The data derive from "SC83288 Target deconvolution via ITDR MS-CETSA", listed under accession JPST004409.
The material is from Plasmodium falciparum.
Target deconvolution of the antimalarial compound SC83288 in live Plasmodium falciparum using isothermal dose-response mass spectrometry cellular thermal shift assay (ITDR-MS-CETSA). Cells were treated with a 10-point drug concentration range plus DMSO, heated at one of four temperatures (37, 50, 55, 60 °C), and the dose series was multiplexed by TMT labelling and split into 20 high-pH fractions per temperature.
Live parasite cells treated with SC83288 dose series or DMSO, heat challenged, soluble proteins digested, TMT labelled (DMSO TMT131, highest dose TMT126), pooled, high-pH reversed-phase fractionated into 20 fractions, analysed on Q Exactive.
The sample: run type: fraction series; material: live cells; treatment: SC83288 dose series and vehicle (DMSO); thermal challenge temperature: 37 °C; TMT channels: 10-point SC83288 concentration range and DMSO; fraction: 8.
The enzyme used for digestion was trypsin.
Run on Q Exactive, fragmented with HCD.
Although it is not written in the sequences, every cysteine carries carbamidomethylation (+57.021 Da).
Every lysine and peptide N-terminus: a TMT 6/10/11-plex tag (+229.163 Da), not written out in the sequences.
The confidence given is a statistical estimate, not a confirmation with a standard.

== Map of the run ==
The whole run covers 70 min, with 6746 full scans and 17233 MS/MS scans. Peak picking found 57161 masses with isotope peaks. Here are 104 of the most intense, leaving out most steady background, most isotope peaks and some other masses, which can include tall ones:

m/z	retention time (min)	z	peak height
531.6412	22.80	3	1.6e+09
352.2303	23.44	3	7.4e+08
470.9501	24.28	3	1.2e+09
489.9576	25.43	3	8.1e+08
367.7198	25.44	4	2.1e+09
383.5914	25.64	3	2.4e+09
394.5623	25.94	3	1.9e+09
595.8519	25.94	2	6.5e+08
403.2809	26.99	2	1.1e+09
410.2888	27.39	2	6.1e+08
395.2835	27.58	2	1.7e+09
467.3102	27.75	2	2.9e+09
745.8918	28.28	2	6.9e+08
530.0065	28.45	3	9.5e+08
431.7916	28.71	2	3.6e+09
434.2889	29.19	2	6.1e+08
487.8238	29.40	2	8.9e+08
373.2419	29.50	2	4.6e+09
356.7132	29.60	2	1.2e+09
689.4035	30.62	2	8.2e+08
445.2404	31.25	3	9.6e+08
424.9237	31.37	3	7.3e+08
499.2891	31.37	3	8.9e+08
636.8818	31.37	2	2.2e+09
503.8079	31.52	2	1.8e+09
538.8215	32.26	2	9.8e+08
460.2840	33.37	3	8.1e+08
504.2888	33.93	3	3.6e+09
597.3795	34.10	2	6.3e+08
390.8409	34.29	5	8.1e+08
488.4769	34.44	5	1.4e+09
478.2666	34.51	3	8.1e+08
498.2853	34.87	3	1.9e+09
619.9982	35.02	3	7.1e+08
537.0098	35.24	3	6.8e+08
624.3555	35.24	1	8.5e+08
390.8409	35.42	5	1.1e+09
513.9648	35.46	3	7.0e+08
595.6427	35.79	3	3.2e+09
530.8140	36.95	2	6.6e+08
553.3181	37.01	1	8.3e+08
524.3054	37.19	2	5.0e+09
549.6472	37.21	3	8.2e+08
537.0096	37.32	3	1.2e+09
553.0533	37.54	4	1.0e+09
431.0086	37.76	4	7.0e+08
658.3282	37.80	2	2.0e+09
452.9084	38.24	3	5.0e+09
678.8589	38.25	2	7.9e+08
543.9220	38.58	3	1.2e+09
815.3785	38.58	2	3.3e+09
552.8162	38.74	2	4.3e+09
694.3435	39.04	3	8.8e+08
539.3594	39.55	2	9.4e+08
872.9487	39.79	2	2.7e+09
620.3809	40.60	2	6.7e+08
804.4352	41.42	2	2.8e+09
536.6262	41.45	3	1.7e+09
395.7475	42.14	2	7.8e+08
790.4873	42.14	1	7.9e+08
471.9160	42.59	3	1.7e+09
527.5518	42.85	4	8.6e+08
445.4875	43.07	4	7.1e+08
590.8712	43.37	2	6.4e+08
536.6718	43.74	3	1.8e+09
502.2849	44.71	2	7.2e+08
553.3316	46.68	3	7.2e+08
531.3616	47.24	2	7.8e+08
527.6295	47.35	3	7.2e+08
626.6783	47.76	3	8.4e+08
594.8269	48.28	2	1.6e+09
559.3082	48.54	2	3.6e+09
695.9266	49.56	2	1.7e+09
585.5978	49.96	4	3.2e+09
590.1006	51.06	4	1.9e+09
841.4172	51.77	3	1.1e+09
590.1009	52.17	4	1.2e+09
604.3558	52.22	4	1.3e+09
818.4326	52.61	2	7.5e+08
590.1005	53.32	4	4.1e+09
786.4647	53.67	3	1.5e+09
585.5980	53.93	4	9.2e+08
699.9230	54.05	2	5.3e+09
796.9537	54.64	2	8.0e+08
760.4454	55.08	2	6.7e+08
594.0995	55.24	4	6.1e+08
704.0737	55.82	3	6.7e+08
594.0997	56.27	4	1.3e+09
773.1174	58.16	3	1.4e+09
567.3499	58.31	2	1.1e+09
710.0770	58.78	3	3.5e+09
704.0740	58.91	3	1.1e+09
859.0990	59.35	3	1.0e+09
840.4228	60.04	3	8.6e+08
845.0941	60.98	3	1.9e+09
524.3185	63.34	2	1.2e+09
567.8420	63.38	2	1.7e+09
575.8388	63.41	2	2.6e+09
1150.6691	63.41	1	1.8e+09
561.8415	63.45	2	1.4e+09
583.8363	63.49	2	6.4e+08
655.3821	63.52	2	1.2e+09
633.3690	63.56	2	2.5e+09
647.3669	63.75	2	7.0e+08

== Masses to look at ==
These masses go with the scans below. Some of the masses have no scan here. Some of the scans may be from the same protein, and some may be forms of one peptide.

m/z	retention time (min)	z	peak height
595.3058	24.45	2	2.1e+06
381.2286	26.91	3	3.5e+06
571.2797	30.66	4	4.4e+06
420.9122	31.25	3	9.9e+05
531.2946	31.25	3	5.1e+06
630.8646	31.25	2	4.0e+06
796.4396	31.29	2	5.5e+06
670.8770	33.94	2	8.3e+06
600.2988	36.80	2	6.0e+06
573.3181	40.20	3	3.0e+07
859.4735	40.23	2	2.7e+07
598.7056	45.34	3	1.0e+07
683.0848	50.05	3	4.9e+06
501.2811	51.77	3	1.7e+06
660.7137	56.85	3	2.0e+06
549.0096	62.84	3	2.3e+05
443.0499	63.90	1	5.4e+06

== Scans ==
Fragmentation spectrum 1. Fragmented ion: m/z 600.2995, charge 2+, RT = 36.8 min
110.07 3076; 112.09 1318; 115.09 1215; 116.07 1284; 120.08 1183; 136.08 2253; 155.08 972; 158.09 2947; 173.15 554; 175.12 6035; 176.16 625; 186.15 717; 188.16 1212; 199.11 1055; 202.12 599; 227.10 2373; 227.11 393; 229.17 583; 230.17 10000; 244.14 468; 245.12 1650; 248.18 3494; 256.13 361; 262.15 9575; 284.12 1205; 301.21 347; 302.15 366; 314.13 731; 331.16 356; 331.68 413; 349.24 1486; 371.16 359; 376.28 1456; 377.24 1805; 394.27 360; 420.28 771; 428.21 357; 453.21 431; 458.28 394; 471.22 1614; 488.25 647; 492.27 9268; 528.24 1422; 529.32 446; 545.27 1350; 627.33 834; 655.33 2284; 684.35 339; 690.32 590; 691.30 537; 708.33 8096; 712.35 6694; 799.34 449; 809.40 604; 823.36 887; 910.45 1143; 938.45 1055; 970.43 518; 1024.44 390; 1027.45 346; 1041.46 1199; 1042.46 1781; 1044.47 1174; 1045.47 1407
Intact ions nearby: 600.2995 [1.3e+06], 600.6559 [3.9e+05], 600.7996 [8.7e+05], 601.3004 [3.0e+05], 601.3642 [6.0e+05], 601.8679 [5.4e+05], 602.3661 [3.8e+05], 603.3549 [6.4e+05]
Best hit: FDYGPESR 99%
What each peak is: 230.17 is intact tag | 262.15 is y2 | 492.27 is b2 | 708.33 is y6 | 712.35 is b4 | 175.12 is y1 | 158.09 is y1-NH3 | 227.10 is internal-PE | 655.33 is b3 | 136.08 is Y immonium | 377.24 is b1 | 245.12 is y2-NH3 | 471.22 is y4-NH3 | 349.24 is a1 | 528.24 is y5-NH3 | 545.27 is y5 | 112.09 is R-NH3 immonium | 284.12 is internal-GPE | 120.08 is F immonium | 910.45 is a6 | 199.11 is internal-PE-CO | 938.45 is b6 | 155.08 is internal-GP | 823.36 is y7 | 627.33 is a3 | 314.13 is internal-PES | 488.25 is y4 | 809.40 is b5 | 690.32 is y6-H2O | 691.30 is y6-NH3 | 244.14 is y2-H2O | 371.16 is internal-GPES | 684.35 is a4

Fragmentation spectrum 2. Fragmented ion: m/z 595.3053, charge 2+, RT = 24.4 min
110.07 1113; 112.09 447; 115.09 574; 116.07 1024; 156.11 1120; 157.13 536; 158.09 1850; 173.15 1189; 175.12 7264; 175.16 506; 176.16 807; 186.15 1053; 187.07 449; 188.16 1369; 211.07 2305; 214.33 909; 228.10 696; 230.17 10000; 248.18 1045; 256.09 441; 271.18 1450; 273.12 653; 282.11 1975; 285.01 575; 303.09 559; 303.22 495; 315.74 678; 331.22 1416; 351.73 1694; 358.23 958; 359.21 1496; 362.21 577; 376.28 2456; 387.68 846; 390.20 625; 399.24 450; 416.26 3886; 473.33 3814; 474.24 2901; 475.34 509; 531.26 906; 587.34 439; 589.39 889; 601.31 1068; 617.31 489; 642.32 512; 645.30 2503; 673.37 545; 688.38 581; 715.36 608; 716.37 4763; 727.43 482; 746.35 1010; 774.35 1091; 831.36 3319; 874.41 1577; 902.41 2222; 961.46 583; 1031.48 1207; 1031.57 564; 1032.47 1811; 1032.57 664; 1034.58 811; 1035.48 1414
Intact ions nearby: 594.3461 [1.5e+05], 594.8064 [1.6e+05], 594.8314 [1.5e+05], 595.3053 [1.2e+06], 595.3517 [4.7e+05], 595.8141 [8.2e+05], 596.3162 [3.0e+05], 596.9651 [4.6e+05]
Best hit: EDGNEGALR 99%
What each peak is: 230.17 is intact tag | 175.12 is y1 | 716.37 is y7 | 416.26 is y4 | 831.36 is b6 | 474.24 is b2 | 645.30 is b4 | 902.41 is b7 | 158.09 is y1-NH3 | 874.41 is a7 | 359.21 is b1 | 271.18 is y2-NH3 | 331.22 is a1 | 774.35 is b5 | 746.35 is a5 | 531.26 is b3 | 642.32 is y6-NH3 | 617.31 is a4 | 399.24 is y4-NH3 | 112.09 is R-NH3 immonium

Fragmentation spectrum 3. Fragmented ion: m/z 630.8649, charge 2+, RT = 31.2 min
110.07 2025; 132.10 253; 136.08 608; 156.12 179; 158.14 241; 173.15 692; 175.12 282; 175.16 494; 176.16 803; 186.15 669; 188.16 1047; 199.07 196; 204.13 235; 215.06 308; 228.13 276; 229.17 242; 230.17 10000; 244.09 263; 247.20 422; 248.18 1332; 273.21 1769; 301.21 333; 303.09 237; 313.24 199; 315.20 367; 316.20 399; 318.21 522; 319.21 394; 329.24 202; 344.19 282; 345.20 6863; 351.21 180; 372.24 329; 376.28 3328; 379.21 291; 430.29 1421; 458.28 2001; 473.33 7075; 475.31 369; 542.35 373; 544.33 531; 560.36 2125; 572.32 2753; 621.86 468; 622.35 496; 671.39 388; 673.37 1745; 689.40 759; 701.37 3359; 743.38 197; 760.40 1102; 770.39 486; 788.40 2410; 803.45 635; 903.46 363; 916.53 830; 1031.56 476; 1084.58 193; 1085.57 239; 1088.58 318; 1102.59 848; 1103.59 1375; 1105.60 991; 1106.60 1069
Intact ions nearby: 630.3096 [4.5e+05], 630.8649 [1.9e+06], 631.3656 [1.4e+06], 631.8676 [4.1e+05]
Best hit: DLNESPK 99%
What each peak is: 230.17 is intact tag | 473.33 is y2 | 345.20 is b1 | 701.37 is b4 | 376.28 is y1 | 572.32 is b3 | 788.40 is b5 | 560.36 is y3 | 458.28 is b2 | 673.37 is a4 | 430.29 is a2 | 760.40 is a5 | 916.53 is y6 | 689.40 is y4 | 803.45 is y5 | 544.33 is a3 | 622.35 is prec-NH3^2 | 770.39 is b5-H2O | 621.86 is prec-H2O^2 | 671.39 is y4-H2O | 542.35 is y3-H2O | 228.13 is internal-LN | 244.09 is internal-NE

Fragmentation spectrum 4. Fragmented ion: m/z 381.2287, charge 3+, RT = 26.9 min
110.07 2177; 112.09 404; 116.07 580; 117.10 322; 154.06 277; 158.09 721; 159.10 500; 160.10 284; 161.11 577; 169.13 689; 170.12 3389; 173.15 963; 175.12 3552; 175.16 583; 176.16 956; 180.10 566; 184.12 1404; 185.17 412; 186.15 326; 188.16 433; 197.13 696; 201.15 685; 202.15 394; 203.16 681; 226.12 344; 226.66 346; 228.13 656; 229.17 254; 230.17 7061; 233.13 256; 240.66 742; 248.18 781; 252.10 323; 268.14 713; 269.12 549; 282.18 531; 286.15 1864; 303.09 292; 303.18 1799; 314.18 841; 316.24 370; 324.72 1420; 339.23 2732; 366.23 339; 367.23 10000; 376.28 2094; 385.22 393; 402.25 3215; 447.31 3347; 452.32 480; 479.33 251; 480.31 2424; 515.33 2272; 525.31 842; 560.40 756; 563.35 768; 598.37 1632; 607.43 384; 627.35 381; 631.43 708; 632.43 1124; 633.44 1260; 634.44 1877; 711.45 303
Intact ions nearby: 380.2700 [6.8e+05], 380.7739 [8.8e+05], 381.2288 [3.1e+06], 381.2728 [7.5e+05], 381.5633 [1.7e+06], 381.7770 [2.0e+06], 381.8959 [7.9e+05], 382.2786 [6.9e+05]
Best hit: HLM[+15.9949]IVQR 99%
What each peak is: 367.23 is b1 | 230.17 is intact tag | 175.12 is y1 | 402.25 is y3 | 339.23 is a1 | 480.31 is b2 | 515.33 is y4 | 110.07 is H immonium | 286.15 is y2-NH3 | 303.18 is y2 | 598.37 is y5-CH4SO | 184.12 is b1^2 | 314.18 is b3^2 | 563.35 is b3-CH4SO | 240.66 is b2^2 | 158.09 is y1-NH3 | 228.13 is internal-VQ | 452.32 is a2 | 112.09 is R-NH3 immonium | 385.22 is y3-NH3 | 627.35 is b3 | 711.45 is y6-CH4SO

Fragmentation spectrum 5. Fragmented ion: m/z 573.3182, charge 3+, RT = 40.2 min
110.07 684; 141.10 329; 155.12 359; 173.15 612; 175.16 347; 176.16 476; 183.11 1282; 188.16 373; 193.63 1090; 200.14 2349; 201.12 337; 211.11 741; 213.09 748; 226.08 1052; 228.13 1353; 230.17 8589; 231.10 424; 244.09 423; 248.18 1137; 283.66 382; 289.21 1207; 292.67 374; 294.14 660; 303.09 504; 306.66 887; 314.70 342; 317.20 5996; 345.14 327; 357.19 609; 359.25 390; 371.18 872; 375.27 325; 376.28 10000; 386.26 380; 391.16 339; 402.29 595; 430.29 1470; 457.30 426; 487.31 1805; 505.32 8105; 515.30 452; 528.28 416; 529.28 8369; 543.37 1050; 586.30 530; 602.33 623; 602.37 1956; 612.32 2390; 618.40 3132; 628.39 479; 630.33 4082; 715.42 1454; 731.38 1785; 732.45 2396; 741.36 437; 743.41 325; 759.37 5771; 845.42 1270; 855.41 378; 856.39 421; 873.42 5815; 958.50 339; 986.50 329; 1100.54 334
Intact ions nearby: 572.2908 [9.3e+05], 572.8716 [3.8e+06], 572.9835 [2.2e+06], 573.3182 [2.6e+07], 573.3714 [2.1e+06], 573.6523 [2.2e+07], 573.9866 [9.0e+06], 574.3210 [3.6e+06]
Best hit: SPDTENLNLEK 99%
What each peak is: 376.28 is y1 | 230.17 is intact tag | 529.28 is b3 | 505.32 is y2 | 317.20 is b1 | 873.42 is b6 | 759.37 is b5 | 630.33 is b4 | 618.40 is y3 | 732.45 is y4 | 612.32 is b4-H2O | 200.14 is internal-NL-CO | 487.31 is y2-H2O | 731.38 is a5 | 715.42 is y4-NH3 | 228.13 is internal-NL | 845.42 is a6 | 289.21 is a1 | 226.08 is internal-EN-H2O | 213.09 is internal-PD | 602.33 is a4 | 741.36 is b5-H2O | 231.10 is internal-TE | 244.09 is internal-EN | 856.39 is b6-NH3 | 359.25 is y1-NH3 | 386.26 is a2 | 855.41 is b6-H2O | 958.50 is a7 | 1100.54 is b8 | 986.50 is b7 | 345.14 is internal-TEN

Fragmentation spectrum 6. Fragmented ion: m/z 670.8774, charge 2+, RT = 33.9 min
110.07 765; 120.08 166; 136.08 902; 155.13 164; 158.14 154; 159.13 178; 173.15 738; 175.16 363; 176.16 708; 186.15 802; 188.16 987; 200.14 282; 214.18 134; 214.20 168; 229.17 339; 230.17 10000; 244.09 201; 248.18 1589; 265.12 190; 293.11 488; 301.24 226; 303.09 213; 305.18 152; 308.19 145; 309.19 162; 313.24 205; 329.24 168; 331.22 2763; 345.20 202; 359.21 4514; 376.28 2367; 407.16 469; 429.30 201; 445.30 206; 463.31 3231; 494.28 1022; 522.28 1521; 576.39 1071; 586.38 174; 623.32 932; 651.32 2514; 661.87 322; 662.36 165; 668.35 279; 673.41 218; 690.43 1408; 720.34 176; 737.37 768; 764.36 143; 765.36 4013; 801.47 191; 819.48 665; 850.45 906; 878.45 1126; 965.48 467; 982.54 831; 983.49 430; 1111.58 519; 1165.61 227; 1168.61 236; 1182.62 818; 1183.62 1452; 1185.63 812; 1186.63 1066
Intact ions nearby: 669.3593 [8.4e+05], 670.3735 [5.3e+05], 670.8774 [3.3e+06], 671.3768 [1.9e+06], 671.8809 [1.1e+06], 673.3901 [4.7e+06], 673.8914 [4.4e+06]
Best hit: EYENISK 90%
What each peak is: 230.17 is intact tag | 359.21 is b1 | 765.36 is b4 | 463.31 is y2 | 331.22 is a1 | 651.32 is b3 | 376.28 is y1 | 522.28 is b2 | 690.43 is y4 | 878.45 is b5 | 576.39 is y3 | 494.28 is a2 | 623.32 is a3 | 850.45 is a5 | 136.08 is Y immonium | 982.54 is y6 | 737.37 is a4 | 819.48 is y5 | 293.11 is internal-YE | 407.16 is internal-YEN | 965.48 is b6 | 661.87 is prec-H2O^2 | 673.41 is y4-NH3 | 445.30 is y2-H2O | 244.09 is internal-EN | 801.47 is y5-H2O | 265.12 is internal-YE-CO | 662.36 is prec-NH3^2

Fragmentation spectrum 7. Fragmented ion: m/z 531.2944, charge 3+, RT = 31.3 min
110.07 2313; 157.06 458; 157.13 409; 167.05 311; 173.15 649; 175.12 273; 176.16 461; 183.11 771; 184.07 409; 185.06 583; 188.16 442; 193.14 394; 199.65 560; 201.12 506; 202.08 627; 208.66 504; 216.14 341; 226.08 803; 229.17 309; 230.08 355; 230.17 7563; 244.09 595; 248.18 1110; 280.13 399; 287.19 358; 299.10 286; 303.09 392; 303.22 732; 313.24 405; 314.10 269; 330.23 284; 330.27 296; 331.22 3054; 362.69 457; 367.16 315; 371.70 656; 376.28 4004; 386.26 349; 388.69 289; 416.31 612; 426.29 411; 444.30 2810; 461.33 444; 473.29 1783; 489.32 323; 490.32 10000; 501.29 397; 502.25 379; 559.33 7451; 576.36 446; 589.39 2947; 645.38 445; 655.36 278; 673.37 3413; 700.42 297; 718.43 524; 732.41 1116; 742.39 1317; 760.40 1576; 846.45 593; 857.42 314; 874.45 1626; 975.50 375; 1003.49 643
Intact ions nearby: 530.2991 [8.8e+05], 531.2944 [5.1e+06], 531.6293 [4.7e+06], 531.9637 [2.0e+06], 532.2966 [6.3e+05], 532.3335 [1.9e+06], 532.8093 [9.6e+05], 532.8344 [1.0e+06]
Best hit: TIDNSNEVNK 99%
What each peak is: 490.32 is y2 | 230.17 is intact tag | 559.33 is b3 | 376.28 is y1 | 673.37 is b4 | 331.22 is b1 | 589.39 is y3 | 444.30 is b2 | 473.29 is y2-NH3 | 874.45 is b6 | 760.40 is b5 | 742.39 is b5-H2O | 732.41 is a5 | 226.08 is internal-NE-H2O | 303.22 is a1 | 1003.49 is b7 | 202.08 is internal-NS | 416.31 is a2 | 244.09 is internal-NE | 846.45 is a6 | 718.43 is y4 | 645.38 is a4 | 426.29 is b2-H2O | 184.07 is internal-NS-H2O | 975.50 is a7 | 230.08 is internal-DN | 857.42 is b6-NH3 | 700.42 is y4-H2O | 655.36 is b4-H2O

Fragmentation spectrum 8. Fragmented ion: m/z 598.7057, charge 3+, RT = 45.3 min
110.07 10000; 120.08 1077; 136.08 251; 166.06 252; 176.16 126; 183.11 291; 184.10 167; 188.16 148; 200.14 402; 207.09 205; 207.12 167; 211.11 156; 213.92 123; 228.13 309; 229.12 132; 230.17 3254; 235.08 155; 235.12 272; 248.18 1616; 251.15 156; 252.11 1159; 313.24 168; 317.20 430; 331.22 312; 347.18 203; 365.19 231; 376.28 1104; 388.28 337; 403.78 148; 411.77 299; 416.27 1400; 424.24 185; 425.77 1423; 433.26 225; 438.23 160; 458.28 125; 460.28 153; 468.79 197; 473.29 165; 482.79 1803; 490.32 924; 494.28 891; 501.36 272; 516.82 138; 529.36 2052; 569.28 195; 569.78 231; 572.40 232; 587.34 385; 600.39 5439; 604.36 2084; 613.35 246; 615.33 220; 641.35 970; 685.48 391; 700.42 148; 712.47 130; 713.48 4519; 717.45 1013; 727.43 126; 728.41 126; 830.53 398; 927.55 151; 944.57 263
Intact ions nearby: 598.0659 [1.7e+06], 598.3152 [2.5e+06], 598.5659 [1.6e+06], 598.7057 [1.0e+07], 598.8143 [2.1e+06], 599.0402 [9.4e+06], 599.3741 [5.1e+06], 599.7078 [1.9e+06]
Best hit: SVIALHNLINNK 99%
What each peak is: 110.07 is H immonium | 600.39 is b4 | 713.48 is b5 | 230.17 is intact tag | 604.36 is y3 | 529.36 is b3 | 482.79 is b7^2 | 425.77 is b6^2 | 416.27 is b2 | 252.11 is internal-HN | 376.28 is y1 | 717.45 is y4 | 490.32 is y2 | 317.20 is b1 | 200.14 is internal-NL-CO | 830.53 is y5 | 685.48 is a5 | 587.34 is y3-NH3 | 388.28 is a2 | 228.13 is internal-NL | 501.36 is a3 | 944.57 is y6 | 572.40 is a4 | 365.19 is internal-LHN | 473.29 is y2-NH3 | 251.15 is internal-LH | 460.28 is y10^3 | 927.55 is y6-NH3 | 700.42 is y4-NH3

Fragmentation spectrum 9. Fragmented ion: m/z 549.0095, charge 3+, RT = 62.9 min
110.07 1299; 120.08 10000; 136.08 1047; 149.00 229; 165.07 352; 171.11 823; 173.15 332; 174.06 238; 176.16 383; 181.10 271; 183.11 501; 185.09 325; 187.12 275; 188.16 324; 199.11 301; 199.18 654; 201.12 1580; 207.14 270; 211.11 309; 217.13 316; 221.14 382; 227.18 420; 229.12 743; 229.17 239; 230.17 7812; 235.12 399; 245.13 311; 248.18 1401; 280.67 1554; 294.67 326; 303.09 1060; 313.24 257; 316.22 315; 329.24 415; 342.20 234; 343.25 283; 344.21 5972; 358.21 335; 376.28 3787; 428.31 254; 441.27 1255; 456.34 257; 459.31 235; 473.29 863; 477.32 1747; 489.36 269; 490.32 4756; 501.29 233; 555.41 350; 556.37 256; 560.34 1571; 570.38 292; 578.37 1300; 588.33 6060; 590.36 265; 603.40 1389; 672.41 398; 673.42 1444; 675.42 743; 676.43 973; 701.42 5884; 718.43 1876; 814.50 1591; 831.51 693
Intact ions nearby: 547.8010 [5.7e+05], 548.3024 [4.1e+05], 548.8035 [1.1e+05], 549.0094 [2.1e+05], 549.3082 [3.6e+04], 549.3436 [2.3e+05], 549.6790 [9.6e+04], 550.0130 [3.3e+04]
Best hit: NPFLLIDINK 99%
What each peak is: 120.08 is F immonium | 230.17 is intact tag | 588.33 is b3 | 344.21 is b1 | 701.42 is b4 | 490.32 is y2 | 376.28 is y1 | 718.43 is y4 | 814.50 is b5 | 201.12 is internal-ID-CO | 560.34 is a3 | 673.42 is a4 | 603.40 is y3 | 441.27 is b2 | 473.29 is y2-NH3 | 229.12 is internal-ID | 831.51 is y5 | 199.18 is internal-LL-CO | 227.18 is internal-LL | 358.21 is internal-PFL | 217.13 is internal-PF-CO | 316.22 is a1 | 245.13 is internal-PF | 342.20 is internal-LID

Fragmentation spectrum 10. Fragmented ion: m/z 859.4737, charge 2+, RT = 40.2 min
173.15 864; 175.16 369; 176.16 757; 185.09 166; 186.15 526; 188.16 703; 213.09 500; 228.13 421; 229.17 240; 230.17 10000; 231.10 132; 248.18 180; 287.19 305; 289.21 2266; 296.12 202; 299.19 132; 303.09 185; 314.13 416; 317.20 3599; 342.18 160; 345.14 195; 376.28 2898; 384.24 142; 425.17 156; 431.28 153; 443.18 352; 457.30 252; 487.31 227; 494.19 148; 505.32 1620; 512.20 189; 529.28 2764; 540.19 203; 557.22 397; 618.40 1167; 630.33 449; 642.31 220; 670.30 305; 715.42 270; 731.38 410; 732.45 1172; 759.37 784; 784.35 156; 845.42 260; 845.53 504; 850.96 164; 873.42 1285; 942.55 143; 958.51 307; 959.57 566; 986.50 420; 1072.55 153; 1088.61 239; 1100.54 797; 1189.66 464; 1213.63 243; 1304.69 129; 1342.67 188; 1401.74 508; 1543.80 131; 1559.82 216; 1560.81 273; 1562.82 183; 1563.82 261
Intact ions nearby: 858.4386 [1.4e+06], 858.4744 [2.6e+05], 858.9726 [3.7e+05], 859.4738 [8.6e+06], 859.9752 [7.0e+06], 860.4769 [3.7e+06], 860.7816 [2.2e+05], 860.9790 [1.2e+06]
The same neutral mass as scan 5, at another charge and at about the same time. Recurring here: that scan's b5, b6, b7, b8, y1, y2, y3 and y4.
Best hit: SPDTENLNLEK 99%
What each peak is: 230.17 is intact tag | 317.20 is b1 | 376.28 is y1 | 529.28 is b3 | 289.21 is a1 | 505.32 is y2 | 873.42 is b6 | 732.45 is y4 | 618.40 is y3 | 1100.54 is b8 | 759.37 is b5 | 959.57 is y6 | 1401.74 is y10 | 845.53 is y5 | 213.09 is internal-PD | 1189.66 is y8 | 630.33 is b4 | 228.13 is internal-NL | 986.50 is b7 | 314.13 is internal-PDT | 731.38 is a5 | 557.22 is internal-PDTEN | 443.18 is internal-PDTE | 958.51 is a7 | 670.30 is internal-PDTENL | 715.42 is y4-NH3 | 845.42 is a6 | 1213.63 is b9 | 1088.61 is y7 | 487.31 is y2-H2O | 296.12 is internal-PDT-H2O | 345.14 is internal-TEN | 1342.67 is b10 | 185.09 is internal-PD-CO | 850.96 is prec-NH3^2 | 342.18 is internal-NLN | 1072.55 is a8 | 942.55 is y6-NH3 | 231.10 is internal-TE | 1304.69 is y9

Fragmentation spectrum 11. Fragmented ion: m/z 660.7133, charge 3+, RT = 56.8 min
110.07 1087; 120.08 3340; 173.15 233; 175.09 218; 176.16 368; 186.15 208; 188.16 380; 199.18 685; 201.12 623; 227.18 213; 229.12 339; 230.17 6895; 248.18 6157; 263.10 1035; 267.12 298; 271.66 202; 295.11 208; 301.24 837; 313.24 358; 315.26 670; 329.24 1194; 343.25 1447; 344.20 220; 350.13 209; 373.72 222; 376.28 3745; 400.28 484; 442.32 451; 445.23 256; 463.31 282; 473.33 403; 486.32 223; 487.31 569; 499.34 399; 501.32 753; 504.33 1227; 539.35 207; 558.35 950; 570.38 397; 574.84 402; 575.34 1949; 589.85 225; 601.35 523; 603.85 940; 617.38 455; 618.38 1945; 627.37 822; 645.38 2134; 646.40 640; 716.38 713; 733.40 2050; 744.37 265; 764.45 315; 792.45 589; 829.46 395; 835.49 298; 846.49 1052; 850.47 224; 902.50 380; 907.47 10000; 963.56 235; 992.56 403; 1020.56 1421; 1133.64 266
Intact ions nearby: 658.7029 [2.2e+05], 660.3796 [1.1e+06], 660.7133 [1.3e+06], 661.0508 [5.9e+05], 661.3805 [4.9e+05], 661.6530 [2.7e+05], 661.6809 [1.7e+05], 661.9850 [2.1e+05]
Best hit: IGTGSFDIIIDNQK with an M+1 precursor 99%
What each peak is: 907.47 is b7 | 230.17 is intact tag | 376.28 is y1 | 120.08 is F immonium | 645.38 is b5 | 733.40 is y4 | 618.38 is y3 | 343.25 is b1 | 1020.56 is b8 | 504.33 is y2 | 846.49 is y5 | 263.10 is internal-FD | 558.35 is b4 | 627.37 is b5-H2O | 501.32 is b3 | 716.38 is y4-NH3 | 199.18 is internal-II-CO | 315.26 is a1 | 201.12 is internal-DI-CO | 792.45 is b6 | 487.31 is y2-NH3 | 601.35 is y3-NH3 | 400.28 is b2 | 617.38 is a5 | 473.33 is a3 | 992.56 is a8 | 829.46 is y5-NH3 | 229.12 is internal-DI | 764.45 is a6 | 1133.64 is b9 | 486.32 is y2-H2O | 227.18 is internal-II | 350.13 is internal-SFD

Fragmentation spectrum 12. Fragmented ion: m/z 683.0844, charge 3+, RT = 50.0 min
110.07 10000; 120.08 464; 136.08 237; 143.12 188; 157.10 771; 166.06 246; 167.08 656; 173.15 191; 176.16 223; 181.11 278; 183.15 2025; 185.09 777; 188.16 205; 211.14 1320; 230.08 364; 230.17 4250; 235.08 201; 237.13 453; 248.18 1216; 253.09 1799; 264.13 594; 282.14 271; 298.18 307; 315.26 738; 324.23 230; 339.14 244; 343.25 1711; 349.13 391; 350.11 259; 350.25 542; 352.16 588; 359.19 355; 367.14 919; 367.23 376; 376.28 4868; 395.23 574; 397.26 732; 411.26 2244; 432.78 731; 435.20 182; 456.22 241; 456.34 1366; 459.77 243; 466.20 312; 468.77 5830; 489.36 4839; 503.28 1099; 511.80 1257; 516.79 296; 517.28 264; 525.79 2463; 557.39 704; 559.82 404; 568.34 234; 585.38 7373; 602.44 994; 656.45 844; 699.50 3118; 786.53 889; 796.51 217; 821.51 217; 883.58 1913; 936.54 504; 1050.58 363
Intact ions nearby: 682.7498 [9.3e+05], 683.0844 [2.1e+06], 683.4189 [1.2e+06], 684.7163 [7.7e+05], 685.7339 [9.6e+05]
Best hit: IIEVHDNIPSPIIK with an M+1 precursor 99%
What each peak is: 110.07 is H immonium | 585.38 is b3 | 468.77 is b6^2 | 376.28 is y1 | 489.36 is y2 | 230.17 is intact tag | 699.50 is y4 | 525.79 is b7^2 | 411.26 is b5^2 | 183.15 is internal-IP-CO | 883.58 is y6 | 253.09 is internal-HD | 343.25 is b1 | 456.34 is b2 | 211.14 is internal-IP | 602.44 is y3 | 367.14 is internal-HDN | 786.53 is y5 | 185.09 is internal-PS | 157.10 is internal-PS-CO | 315.26 is a1 | 557.39 is a3 | 167.08 is internal-PS-H2O | 264.13 is internal-PSP-H2O | 352.16 is internal-VHD | 395.23 is internal-IPSP | 350.25 is y4^2 | 936.54 is b6 | 237.13 is internal-VH | 230.08 is internal-DN | 1050.58 is b7 | 466.20 is internal-VHDN | 298.18 is internal-IPS | 516.79 is b7-H2O^2 | 282.14 is internal-PSP | 517.28 is b7-NH3^2 | 459.77 is b6-H2O^2 | 324.23 is internal-PII | 821.51 is b5

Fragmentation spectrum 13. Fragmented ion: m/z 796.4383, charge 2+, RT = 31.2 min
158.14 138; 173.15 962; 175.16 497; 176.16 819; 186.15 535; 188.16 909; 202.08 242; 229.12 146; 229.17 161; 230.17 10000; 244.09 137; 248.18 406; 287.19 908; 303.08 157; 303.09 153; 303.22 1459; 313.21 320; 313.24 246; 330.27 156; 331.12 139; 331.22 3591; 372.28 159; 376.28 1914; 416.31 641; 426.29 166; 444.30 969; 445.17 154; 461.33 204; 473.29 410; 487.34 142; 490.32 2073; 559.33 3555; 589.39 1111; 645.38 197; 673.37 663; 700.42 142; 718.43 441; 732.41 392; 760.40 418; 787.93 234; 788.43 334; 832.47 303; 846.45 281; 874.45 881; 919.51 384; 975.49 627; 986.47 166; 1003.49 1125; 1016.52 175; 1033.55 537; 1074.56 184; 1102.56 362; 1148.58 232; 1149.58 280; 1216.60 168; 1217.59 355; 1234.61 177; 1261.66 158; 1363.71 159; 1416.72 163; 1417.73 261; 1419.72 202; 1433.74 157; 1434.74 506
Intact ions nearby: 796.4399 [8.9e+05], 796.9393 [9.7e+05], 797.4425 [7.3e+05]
Same neutral mass as scan 7, at another charge and at about the same time. The peaks in common include scan 7's b4, b5, b6, b7, y1, y2, y3 and y4.
Best hit: TIDNSNEVNK 99%
What each peak is: 230.17 is intact tag | 331.22 is b1 | 559.33 is b3 | 490.32 is y2 | 376.28 is y1 | 303.22 is a1 | 1003.49 is b7 | 589.39 is y3 | 444.30 is b2 | 874.45 is b6 | 673.37 is b4 | 416.31 is a2 | 975.49 is a7 | 1033.55 is y7 | 718.43 is y4 | 760.40 is b5 | 473.29 is y2-NH3 | 732.41 is a5 | 919.51 is y6 | 1102.56 is b8 | 788.43 is prec-NH3^2 13C | 832.47 is y5 | 846.45 is a6 | 1149.58 is y8 13C | 202.08 is internal-NS | 787.93 is prec-NH3^2 | 1148.58 is y8 | 645.38 is a4 | 1074.56 is a8 | 1016.52 is y7-NH3 | 1216.60 is b9 | 426.29 is b2-H2O | 986.47 is b7-NH3 | 1261.66 is y9 | 445.17 is internal-NSNE | 229.12 is internal-ID | 700.42 is y4-H2O | 331.12 is internal-SNE | 244.09 is internal-NE

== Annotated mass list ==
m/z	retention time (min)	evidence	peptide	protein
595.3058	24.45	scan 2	EDGNEGALR	DNA-directed RNA polymerase subunit (O77375)
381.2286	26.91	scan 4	HLM[+15.9949]IVQR	DNA-directed RNA polymerase subunit (O77375)
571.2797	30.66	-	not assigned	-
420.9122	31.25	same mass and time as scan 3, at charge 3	DLNESPK	Uncharacterized protein (Q8IL16)
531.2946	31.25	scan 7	TIDNSNEVNK	Uncharacterized protein (Q8IL16)
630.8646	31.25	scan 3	DLNESPK	Uncharacterized protein (Q8IL16)
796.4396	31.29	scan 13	TIDNSNEVNK	Uncharacterized protein (Q8IL16)
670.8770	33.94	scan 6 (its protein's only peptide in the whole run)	EYENISK	Non-canonical E2 ubiquitin-conjugating enzyme C-terminal domain-containing protein (C0H4U0) (rests on one peptide)
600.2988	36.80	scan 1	FDYGPESR	DNA-directed RNA polymerase subunit (O77375)
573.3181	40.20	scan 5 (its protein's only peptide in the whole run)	SPDTENLNLEK	GR (rests on one peptide)
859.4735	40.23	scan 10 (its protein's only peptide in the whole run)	SPDTENLNLEK	GR (rests on one peptide)
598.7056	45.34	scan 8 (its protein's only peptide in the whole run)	SVIALHNLINNK	26S proteasome regulatory subunit RPN8, putative (Q8I323) (rests on one peptide)
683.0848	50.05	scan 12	IIEVHDNIPSPIIK with an M+1 precursor	Uncharacterized protein (Q8IL16)
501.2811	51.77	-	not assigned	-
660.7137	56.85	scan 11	IGTGSFDIIIDNQK with an M+1 precursor	DNA-directed RNA polymerase subunit (O77375)
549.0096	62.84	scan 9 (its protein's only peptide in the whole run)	NPFLLIDINK	Zinc finger protein, putative (C6KSZ7) (rests on one peptide)
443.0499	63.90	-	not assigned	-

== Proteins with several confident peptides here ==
- Scans 1, 2, 4 and 11: 4 peptides of DNA-directed RNA polymerase subunit (PF3D7_0318200, O77375). These scans cover residues 536-542, 946-953, 1707-1715 and 2044-2057 of its 2457 residues.
- Scans 3, 7, 12 and 13: 3 peptides of Uncharacterized protein (PF3D7_1445700, Q8IL16). These scans cover residues 32-38 and 49-72 of its 351 residues.